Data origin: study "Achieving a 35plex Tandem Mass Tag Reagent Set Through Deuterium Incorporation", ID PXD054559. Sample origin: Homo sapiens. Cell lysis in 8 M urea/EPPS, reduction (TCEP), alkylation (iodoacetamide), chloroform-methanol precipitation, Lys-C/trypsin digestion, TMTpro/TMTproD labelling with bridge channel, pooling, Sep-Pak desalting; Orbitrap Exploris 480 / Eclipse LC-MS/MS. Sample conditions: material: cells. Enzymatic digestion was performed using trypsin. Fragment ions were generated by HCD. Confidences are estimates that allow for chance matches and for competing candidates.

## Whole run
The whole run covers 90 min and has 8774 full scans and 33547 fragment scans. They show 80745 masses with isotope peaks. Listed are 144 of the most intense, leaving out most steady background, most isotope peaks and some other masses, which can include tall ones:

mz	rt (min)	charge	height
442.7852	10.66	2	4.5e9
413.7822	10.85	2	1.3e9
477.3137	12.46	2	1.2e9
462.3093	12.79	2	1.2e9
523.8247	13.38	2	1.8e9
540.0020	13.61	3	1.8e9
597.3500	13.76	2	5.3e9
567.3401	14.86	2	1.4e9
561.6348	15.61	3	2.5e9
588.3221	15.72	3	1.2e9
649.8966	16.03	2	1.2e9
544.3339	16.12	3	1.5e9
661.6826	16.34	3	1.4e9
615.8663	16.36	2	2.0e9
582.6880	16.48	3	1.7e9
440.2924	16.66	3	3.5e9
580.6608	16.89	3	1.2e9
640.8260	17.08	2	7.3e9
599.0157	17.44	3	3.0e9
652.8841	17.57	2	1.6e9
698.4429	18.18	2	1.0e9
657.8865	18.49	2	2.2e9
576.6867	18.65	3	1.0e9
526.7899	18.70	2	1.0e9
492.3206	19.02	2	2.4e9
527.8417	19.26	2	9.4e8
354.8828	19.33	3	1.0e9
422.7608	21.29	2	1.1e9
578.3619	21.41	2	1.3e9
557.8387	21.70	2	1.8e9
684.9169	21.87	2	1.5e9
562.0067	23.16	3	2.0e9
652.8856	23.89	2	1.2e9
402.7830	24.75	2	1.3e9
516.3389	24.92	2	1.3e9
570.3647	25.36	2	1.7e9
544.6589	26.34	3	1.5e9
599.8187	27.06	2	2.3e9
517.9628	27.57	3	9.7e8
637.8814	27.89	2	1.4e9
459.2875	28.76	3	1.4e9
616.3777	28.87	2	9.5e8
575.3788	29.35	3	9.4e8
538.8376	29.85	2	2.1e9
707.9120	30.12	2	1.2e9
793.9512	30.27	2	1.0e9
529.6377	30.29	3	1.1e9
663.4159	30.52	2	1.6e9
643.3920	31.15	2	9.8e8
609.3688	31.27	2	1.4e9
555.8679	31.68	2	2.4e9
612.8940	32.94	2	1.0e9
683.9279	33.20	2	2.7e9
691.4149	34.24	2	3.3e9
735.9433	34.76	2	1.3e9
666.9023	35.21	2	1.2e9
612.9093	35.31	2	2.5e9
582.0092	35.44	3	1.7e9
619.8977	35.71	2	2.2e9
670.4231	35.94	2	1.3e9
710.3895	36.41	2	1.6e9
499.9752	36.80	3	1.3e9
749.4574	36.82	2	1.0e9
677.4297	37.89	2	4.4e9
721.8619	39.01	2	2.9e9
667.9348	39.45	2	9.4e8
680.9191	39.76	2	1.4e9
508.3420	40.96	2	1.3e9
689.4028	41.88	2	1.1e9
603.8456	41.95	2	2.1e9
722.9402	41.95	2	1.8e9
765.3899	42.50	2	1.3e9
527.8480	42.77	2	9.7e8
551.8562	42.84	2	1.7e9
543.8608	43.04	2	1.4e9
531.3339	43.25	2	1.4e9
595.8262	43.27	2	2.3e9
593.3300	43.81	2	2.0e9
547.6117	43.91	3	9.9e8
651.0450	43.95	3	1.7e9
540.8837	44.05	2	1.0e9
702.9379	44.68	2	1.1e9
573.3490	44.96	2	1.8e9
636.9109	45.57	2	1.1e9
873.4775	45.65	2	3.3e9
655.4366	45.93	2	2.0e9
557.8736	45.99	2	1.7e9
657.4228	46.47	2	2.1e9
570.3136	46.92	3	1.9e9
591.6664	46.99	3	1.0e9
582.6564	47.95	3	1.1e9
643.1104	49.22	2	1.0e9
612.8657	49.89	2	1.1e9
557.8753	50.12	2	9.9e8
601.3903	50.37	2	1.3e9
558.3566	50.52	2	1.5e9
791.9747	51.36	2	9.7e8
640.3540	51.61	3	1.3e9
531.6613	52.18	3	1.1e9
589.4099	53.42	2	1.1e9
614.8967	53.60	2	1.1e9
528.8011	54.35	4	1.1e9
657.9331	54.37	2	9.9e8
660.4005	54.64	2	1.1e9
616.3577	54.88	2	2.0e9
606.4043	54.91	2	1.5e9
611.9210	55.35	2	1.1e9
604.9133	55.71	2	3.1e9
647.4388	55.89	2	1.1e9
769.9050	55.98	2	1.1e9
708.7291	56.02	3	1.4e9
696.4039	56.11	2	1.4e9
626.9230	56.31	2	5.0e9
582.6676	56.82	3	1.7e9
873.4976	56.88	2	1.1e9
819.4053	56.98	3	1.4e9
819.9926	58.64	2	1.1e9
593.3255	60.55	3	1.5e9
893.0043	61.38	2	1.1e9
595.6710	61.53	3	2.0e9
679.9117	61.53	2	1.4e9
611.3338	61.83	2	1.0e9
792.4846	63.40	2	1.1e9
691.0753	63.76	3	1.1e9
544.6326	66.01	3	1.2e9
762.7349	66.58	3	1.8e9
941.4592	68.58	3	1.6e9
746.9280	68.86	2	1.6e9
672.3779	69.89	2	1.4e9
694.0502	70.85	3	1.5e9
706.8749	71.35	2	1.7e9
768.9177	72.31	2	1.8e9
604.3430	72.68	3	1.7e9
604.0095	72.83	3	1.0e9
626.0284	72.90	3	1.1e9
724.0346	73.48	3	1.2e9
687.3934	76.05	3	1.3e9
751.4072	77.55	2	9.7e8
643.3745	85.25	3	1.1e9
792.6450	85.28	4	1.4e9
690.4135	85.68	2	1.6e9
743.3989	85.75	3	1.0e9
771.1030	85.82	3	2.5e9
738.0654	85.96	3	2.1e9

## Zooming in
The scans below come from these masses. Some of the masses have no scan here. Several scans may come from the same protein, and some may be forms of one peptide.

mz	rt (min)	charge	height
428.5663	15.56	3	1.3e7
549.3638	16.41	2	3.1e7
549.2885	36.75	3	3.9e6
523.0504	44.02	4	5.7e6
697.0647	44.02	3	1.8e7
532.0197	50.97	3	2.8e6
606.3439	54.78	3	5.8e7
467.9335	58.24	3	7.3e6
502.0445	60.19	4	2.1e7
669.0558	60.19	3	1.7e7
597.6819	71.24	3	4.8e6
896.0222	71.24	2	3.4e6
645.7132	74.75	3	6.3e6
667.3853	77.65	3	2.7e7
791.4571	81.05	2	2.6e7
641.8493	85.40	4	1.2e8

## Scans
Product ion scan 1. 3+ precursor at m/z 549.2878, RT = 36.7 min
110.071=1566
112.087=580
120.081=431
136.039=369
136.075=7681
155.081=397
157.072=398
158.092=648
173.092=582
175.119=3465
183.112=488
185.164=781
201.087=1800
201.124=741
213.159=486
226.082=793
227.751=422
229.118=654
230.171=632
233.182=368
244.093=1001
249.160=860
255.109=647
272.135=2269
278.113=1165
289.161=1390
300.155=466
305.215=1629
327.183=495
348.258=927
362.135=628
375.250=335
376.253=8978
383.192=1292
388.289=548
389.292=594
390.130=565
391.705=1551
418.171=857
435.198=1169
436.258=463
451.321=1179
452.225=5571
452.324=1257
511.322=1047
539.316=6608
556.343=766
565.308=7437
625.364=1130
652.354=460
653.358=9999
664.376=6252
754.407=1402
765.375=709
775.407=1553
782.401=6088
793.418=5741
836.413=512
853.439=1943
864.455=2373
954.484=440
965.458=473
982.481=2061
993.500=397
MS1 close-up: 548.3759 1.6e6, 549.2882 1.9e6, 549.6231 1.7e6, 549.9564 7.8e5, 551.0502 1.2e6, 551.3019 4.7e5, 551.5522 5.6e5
Annotated peaks:
mz,ion
653.358,b3
376.253,b1
136.075,Y immonium
565.308,y4
539.316,b2
664.376,y5
782.401,b4
793.418,y6
452.225,y3
175.119,y1
864.455,y7
272.135,y2-17
982.481,b6
853.439,b5
201.087,internal-EA
305.215,intact tag
775.407,y6-18
754.407,a4
289.161,y2
435.198,y3-17
278.113,internal-YN
625.364,a3
511.322,a2
244.093,internal-NE
348.258,a1
226.082,internal-NE-18
185.164,internal-VL-28
201.124,internal-EV-28
765.375,b4-17
229.118,internal-EV
158.092,y1-17
173.092,internal-EA-28
112.087,R-17 immonium
836.413,b5-17
213.159,internal-VL
965.458,b6-17
300.155,internal-AEV
954.484,a6
993.500,y8
Putative peptide: (tmtpro)-AYNEAEVLYNR
Certainty: 99%
Source protein: Structural maintenance of chromosomes protein 6 (SMC6, Q96SB8)

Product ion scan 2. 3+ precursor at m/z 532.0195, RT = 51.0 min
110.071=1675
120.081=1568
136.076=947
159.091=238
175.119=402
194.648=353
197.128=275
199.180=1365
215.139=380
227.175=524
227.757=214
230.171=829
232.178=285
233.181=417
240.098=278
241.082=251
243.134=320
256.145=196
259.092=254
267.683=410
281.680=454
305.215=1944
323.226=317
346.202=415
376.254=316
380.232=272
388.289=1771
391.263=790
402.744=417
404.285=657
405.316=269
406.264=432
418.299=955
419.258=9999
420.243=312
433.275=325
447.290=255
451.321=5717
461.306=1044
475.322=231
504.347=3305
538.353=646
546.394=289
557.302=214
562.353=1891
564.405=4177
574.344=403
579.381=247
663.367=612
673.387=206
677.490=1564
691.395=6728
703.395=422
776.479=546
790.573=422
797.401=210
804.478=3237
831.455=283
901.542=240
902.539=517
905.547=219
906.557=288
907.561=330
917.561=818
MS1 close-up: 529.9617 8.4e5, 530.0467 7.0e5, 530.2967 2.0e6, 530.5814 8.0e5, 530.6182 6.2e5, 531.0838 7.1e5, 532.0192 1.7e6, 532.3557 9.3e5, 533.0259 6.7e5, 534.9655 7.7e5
Annotated peaks:
mz,ion
451.321,y1
564.405,y2
804.478,b5
305.215,intact tag
677.490,y3
917.561,b6
776.479,a5
790.573,y4
546.394,y2-18
475.322,b2
Putative peptide: (tmtpro)-GIETVLLIK(tmtpro)
Certainty: 95%
Source protein: Structural maintenance of chromosomes protein 6 (SMC6, Q96SB8)

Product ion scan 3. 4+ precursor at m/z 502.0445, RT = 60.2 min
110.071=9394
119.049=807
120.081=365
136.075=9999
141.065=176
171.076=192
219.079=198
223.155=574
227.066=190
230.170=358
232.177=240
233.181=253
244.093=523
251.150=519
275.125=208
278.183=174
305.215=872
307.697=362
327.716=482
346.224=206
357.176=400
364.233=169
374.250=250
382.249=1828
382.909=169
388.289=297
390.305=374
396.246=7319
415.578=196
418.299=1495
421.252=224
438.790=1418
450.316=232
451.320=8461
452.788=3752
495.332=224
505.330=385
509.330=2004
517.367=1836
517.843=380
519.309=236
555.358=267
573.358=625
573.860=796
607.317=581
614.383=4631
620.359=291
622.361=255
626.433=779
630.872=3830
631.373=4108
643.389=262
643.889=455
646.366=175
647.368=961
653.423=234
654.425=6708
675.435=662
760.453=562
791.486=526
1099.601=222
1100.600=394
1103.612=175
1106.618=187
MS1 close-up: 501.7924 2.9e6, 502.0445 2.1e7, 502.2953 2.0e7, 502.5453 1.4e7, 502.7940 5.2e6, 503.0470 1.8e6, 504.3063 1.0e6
Annotated peaks:
mz,ion
136.075,Y immonium
110.071,H immonium
451.320,y1
396.246,b4^2+
654.425,b3
614.383,y2
631.373,b8^2+ 13C
630.872,b8^2+
452.788,b5^2+
509.330,b6^2+
517.367,b2
418.299,b1
305.215,intact tag
573.860,b7^2+ 13C
626.433,a3
573.358,b7^2+
223.155,internal-HI-28
791.486,b4
244.093,internal-QD
251.150,internal-HI
327.716,b3^2+
357.176,internal-LQD
390.305,a1
307.697,y2^2+
622.361,b8-17^2+
275.125,internal-HH
364.233,internal-HIL
Putative peptide: (tmtpro)-LVHHILQDMYK(tmtpro)
Certainty: 99%
Source protein: THUMP domain-containing protein 1 (THUMPD1, Q9NXG2)

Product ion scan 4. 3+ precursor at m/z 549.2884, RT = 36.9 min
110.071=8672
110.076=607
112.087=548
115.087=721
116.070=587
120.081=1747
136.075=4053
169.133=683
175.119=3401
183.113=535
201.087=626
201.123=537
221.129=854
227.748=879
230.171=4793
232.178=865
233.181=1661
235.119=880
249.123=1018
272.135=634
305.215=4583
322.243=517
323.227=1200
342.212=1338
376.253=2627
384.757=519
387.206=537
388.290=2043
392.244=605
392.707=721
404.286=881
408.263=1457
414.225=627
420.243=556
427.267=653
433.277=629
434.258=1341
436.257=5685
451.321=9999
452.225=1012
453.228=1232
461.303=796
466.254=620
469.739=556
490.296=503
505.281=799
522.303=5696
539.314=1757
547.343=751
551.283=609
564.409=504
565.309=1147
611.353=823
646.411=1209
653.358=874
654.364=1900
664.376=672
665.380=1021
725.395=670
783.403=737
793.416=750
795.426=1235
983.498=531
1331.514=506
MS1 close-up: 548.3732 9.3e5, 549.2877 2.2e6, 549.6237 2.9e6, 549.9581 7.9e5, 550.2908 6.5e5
Same precursor as scan 1 and at about the same time. Shared peaks include that scan's b1, b2, b3, y1, y3, y4, y5 and y6.
Annotated peaks:
mz,ion
305.215,intact tag
136.075,Y immonium
175.119,y1
376.253,b1
539.314,b2
565.309,y4
452.225,y3
653.358,b3
793.416,y6
664.376,y5
272.135,y2-17
112.087,R-17 immonium
Putative peptide: (tmtpro)-AYNEAEVLYNR
Certainty: 99%
Source protein: Structural maintenance of chromosomes protein 6 (SMC6, Q96SB8)

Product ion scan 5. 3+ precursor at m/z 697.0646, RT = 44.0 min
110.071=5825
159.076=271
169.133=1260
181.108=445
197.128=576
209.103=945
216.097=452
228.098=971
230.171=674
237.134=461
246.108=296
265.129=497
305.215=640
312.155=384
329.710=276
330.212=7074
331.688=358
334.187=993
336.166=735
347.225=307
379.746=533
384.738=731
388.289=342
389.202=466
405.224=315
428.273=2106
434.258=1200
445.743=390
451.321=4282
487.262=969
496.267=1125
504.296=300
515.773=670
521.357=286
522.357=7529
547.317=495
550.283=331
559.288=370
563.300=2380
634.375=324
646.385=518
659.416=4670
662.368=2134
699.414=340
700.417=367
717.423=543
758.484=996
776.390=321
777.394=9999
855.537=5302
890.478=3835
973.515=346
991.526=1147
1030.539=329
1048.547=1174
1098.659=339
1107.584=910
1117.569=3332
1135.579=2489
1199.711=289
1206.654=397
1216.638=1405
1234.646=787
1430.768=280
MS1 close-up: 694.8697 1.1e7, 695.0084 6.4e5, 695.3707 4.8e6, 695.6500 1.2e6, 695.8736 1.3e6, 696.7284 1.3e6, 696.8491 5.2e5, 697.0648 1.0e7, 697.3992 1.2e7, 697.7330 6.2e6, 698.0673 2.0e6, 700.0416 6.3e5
Annotated peaks:
mz,ion
777.394,b4
522.357,y2
330.212,y3^2+
110.071,H immonium
855.537,y5
659.416,y3
451.321,y1
890.478,b5
1117.569,b8-18
1135.579,b8
563.300,b2
662.368,b3
428.273,y5^2+
1216.638,b9-18
169.133,internal-VP-28
434.258,b1
1048.547,b7
991.526,b6
758.484,y4
334.187,internal-PVH
228.098,internal-TGS-18
209.103,internal-HA
1107.584,a8
1234.646,b9
305.215,intact tag
197.128,internal-VP
379.746,y4^2+
237.134,internal-VH
181.108,internal-HA-28
1206.654,a9
973.515,b6-18
1098.659,y8
1030.539,b7-18
634.375,a3
405.224,internal-PVHA
246.108,internal-TGS
1199.711,y9
1430.768,b11
159.076,internal-TG
Putative peptide: (tmtpro)-EEVDLTGSVPVHAK(tmtpro)
Certainty: 99%
Source protein: Leucine--tRNA ligase, mitochondrial (LARS2, Q15031)

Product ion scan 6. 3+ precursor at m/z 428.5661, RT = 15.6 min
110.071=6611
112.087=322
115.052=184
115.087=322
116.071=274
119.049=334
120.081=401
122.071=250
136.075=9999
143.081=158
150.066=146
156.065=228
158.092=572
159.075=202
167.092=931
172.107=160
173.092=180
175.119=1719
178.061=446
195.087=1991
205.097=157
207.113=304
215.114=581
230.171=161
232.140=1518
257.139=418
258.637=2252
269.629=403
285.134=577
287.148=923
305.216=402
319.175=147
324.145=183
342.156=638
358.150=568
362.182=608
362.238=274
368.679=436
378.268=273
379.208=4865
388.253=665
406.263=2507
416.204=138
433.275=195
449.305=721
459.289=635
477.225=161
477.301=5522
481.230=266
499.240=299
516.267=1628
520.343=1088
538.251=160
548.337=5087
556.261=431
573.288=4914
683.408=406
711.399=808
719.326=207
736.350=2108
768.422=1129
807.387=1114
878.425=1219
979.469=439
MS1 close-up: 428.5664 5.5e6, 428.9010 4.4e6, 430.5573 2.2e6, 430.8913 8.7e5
Annotated peaks:
mz,ion
136.075,Y immonium
110.071,H immonium
477.301,b2
548.337,b3
573.288,y5
379.208,y3
406.263,b1
258.637,y4^2+
736.350,y6
195.087,internal-GH
175.119,y1
516.267,y4
232.140,y2
878.425,y8
768.422,b5
807.387,y7
520.343,a3
167.092,internal-GH-28
287.148,y5^2+
711.399,b4
449.305,a2
342.156,internal-GHF
459.289,b2-18
362.182,y3-17
215.114,y2-17
285.134,internal-HF
158.092,y1-17
358.150,internal-YGH
368.679,y6^2+
556.261,y5-17
257.139,internal-HF-28
683.408,a4
305.216,intact tag
120.081,F immonium
115.087,internal-AA-28
112.087,R-17 immonium
499.240,y4-17
378.268,a1
719.326,y6-17
143.081,internal-AA
205.097,internal-FG
Putative peptide: (tmtpro)-TAAYGHFGR
Certainty: 99%
Source protein: S-adenosylmethionine synthase isoform type-2 (MAT2A, P31153)

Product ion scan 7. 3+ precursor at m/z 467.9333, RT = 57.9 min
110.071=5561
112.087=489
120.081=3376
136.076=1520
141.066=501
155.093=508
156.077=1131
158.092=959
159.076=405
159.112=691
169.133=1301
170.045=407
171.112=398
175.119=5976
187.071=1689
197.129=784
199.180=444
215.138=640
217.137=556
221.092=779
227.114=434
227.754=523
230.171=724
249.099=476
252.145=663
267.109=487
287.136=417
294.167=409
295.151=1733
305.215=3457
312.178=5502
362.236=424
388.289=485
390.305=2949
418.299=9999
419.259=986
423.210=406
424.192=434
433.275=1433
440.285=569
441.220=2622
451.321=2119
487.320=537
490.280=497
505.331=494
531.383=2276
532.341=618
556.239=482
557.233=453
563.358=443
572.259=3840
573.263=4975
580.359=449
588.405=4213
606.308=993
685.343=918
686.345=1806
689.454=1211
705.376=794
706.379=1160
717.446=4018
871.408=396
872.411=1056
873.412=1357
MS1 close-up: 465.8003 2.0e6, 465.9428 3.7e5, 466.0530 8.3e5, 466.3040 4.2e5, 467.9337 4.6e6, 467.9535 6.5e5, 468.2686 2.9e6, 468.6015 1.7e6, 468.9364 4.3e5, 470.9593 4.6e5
Annotated peaks:
mz,ion
418.299,b1
175.119,y1
110.071,H immonium
312.178,y2
588.405,b3
717.446,b4
572.259,y4
305.215,intact tag
390.305,a1
441.220,y3
531.383,b2
295.151,y2-17
187.071,internal-GE
689.454,a4
158.092,y1-17
685.343,y5
112.087,R-17 immonium
267.109,internal-EH
249.099,internal-EH-18
424.192,y3-17
294.167,y2-18
423.210,y3-18
159.076,internal-GE-28
171.112,internal-LG
871.408,y7
Putative peptide: (tmtpro)-LLGEIMEHR
Certainty: 99%
Source protein: Structural maintenance of chromosomes protein 6 (SMC6, Q96SB8)

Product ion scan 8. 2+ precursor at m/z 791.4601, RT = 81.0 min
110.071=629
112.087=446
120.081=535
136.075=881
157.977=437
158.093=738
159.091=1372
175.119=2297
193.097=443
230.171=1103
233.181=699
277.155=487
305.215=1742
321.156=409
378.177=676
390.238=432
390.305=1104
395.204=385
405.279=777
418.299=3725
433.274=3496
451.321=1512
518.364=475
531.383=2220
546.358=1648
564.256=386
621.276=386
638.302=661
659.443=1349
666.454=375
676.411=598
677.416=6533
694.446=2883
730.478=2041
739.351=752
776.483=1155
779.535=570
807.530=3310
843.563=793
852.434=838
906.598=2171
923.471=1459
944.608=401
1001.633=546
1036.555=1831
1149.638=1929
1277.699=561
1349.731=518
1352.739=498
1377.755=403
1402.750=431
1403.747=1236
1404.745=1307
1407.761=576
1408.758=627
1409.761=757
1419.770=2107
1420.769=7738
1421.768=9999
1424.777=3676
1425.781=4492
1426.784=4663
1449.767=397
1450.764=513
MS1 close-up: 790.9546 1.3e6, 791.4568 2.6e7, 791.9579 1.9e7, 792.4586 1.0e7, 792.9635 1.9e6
Annotated peaks:
mz,ion
433.274,b1
175.119,y1
730.478,b4
1149.638,y10
1036.555,y9
305.215,intact tag
546.358,b2
923.471,y8
159.091,W immonium
659.443,b3
136.075,Y immonium
852.434,y7
843.563,b5
405.279,a1
739.351,y6
158.093,y1-17
378.177,y3-17
638.302,y5
1001.633,b7
518.364,a2
112.087,R-17 immonium
321.156,y2-17
944.608,b6
564.256,y4-17
621.276,y5-17
395.204,y3
Putative peptide: (tmtpro)-QILALTGWGYR
Certainty: 99%
Source protein: Maspardin (SPG21, Q9NZD8)

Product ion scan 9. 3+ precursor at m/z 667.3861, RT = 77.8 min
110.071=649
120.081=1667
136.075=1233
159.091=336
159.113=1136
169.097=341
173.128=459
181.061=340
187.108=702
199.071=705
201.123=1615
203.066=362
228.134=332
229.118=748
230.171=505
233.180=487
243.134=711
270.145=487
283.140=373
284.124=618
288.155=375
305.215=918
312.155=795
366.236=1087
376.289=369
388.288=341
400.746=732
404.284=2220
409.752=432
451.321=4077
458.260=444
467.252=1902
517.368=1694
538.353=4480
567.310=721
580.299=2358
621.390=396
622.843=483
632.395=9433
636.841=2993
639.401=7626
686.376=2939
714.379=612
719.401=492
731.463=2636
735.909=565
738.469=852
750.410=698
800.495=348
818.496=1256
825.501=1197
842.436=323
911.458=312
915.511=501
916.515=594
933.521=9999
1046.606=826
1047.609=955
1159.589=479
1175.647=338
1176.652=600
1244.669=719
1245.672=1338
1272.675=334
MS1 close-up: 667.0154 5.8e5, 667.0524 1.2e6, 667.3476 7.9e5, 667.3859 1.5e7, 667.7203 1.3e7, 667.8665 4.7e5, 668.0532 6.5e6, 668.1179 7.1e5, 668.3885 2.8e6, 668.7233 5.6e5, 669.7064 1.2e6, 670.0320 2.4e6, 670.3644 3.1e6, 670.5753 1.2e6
Annotated peaks:
mz,ion
933.521,b6
632.395,b3
639.401,y3
538.353,y2
451.321,y1
731.463,b4
404.284,b1
517.368,b2
201.123,internal-VT
818.496,b5
825.501,y5
159.113,internal-VS-28
1047.609,b7 13C
305.215,intact tag
738.469,y4
1046.606,b7
229.118,internal-LD
1244.669,b9-18
243.134,internal-LE
187.108,internal-VS
915.511,b6-18
270.145,internal-SVT-18
173.128,internal-VT-28
621.390,y3-18
288.155,internal-SVT
376.289,a1
203.066,internal-SD
169.097,internal-VS-18
1175.647,b8
Putative peptide: (tmtpro)-VLDVSDLESVTSK(tmtpro)
Certainty: 99%
Source protein: Protein phosphatase Slingshot homolog 3 (SSH3, Q8TE77)

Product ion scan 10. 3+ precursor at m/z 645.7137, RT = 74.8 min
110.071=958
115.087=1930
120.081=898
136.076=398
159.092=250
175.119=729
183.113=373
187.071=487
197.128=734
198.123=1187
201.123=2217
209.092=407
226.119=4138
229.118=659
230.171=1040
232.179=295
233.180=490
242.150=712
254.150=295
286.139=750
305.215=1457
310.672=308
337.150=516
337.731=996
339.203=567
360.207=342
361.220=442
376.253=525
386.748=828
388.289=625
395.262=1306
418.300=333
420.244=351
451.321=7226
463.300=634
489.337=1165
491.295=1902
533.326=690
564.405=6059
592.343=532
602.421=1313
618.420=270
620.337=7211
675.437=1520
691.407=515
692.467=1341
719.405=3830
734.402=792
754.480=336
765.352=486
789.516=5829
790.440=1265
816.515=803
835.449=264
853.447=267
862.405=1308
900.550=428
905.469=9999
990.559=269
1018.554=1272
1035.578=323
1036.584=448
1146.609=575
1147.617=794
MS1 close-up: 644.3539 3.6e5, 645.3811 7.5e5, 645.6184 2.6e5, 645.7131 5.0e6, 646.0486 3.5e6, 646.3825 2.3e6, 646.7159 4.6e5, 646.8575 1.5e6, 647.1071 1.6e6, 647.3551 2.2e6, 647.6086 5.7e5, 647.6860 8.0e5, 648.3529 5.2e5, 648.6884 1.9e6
Annotated peaks:
mz,ion
905.469,b5
451.321,y1
620.337,b2
564.405,y2
789.516,y4
226.119,internal-QP
719.405,b3
201.123,internal-EV-28
491.295,b1
675.437,y3-17
305.215,intact tag
692.467,y3
395.262,y4^2+
1018.554,b6
790.440,b4
198.123,internal-QP-28
386.748,y4-17^2+
1147.617,b7 13C
286.139,internal-VAD
242.150,internal-LQ
229.118,internal-EV
463.300,a1
1146.609,b7
339.203,internal-LQP
592.343,a2
691.407,a3
187.071,internal-AD
900.550,y5-17
990.559,a6
159.092,W immonium
Putative peptide: (tmtpro)-WEVADLQPQLK(tmtpro)
Certainty: 99%
Source protein: Cytochrome b-c1 complex subunit 2, mitochondrial (UQCRC2, P22695)

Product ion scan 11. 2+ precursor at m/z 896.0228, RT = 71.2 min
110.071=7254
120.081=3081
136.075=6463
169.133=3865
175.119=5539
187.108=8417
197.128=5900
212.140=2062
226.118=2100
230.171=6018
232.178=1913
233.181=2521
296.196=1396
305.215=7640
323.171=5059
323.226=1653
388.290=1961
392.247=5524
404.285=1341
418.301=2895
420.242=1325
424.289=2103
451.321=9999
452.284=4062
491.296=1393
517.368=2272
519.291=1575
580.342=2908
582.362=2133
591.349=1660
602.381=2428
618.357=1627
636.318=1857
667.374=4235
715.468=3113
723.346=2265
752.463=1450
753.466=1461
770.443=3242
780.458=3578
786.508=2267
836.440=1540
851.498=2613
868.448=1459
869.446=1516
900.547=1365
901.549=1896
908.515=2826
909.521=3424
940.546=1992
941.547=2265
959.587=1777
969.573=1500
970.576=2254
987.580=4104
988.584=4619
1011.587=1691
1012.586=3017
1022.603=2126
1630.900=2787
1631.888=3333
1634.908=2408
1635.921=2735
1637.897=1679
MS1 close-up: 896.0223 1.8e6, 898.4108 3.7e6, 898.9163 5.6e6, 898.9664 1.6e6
Annotated peaks:
mz,ion
451.321,y1
305.215,intact tag
667.374,b3
452.284,b1
780.458,b4
770.443,y4
120.081,F immonium
580.342,b2
908.515,b6
851.498,b5
941.547,y6 13C
582.362,y2
424.289,a1
940.546,y6
1011.587,y7
752.463,a4
Putative peptide: (tmtpro)-FQSIAGLSTMK(tmtpro)
Certainty: 99%
Source protein: Structural maintenance of chromosomes protein 6 (SMC6, Q96SB8)

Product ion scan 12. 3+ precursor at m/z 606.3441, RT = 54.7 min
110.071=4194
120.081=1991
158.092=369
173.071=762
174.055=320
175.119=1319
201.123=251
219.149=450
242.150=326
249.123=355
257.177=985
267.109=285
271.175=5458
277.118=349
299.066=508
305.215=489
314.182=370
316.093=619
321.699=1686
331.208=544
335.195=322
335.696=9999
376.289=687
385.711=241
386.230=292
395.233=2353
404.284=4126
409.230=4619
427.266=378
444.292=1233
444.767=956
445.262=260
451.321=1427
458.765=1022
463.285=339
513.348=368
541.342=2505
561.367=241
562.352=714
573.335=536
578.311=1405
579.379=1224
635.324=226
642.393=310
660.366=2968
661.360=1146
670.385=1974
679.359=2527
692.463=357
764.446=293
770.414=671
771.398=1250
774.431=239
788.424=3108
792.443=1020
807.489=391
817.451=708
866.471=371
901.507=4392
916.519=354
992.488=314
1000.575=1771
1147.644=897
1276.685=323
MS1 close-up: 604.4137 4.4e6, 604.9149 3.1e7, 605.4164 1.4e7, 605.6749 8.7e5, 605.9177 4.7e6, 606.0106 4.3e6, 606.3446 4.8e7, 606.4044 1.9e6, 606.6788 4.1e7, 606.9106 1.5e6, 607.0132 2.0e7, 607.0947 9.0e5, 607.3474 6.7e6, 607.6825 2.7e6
Annotated peaks:
mz,ion
335.696,b3^2+
271.175,b2^2+
409.230,b4^2+
901.507,y8
110.071,H immonium
404.284,b1
788.424,y7
660.366,y6
541.342,b2
120.081,F immonium
670.385,b3
1000.575,y9
175.119,y1
771.398,y7-17
444.292,y4
458.765,b5^2+
1147.644,y10
817.451,b4
376.289,a1
770.414,y7-18
331.208,y3
573.335,y5
305.215,intact tag
427.266,y4-17
314.182,y3-17
158.092,y1-17
513.348,a2
249.123,internal-EF-28
916.519,b5
277.118,internal-EF
242.150,internal-LQ
1276.685,y11
642.393,a3
267.109,internal-HE
385.711,y7-18^2+
Putative peptide: (tmtpro)-VHEFVLQSELGVR
Certainty: 99%
Source protein: Leucine--tRNA ligase, mitochondrial (LARS2, Q15031)

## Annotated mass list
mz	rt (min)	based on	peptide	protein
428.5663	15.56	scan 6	(tmtpro)-TAAYGHFGR	MAT2A
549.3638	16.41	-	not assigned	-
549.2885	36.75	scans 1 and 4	(tmtpro)-AYNEAEVLYNR	SMC6
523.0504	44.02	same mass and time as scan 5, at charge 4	(tmtpro)-EEVDLTGSVPVHAK(tmtpro)	LARS2
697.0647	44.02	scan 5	(tmtpro)-EEVDLTGSVPVHAK(tmtpro)	LARS2
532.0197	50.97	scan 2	(tmtpro)-GIETVLLIK(tmtpro)	SMC6
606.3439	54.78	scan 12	(tmtpro)-VHEFVLQSELGVR	LARS2
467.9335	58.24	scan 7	(tmtpro)-LLGEIMEHR	SMC6
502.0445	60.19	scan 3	(tmtpro)-LVHHILQDMYK(tmtpro)	THUMPD1
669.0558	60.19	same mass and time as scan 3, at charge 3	(tmtpro)-LVHHILQDMYK(tmtpro)	THUMPD1
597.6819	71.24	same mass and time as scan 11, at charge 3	(tmtpro)-FQSIAGLSTMK(tmtpro)	SMC6
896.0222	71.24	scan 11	(tmtpro)-FQSIAGLSTMK(tmtpro)	SMC6
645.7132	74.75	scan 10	(tmtpro)-WEVADLQPQLK(tmtpro)	UQCRC2
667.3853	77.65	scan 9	(tmtpro)-VLDVSDLESVTSK(tmtpro)	SSH3
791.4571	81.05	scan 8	(tmtpro)-QILALTGWGYR	SPG21
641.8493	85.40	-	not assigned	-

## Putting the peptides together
- Scans 1, 2, 4, 7 and 11: 4 peptides of Structural maintenance of chromosomes protein 6 (SMC6, Q96SB8). These scans cover residues 258-268, 359-369, 607-615 and 918-926 of its 1091 residues.
- Scans 5 and 12: 2 peptides of Leucine--tRNA ligase, mitochondrial (LARS2, Q15031). These scans cover residues 615-628 and 866-878 of its 903 residues.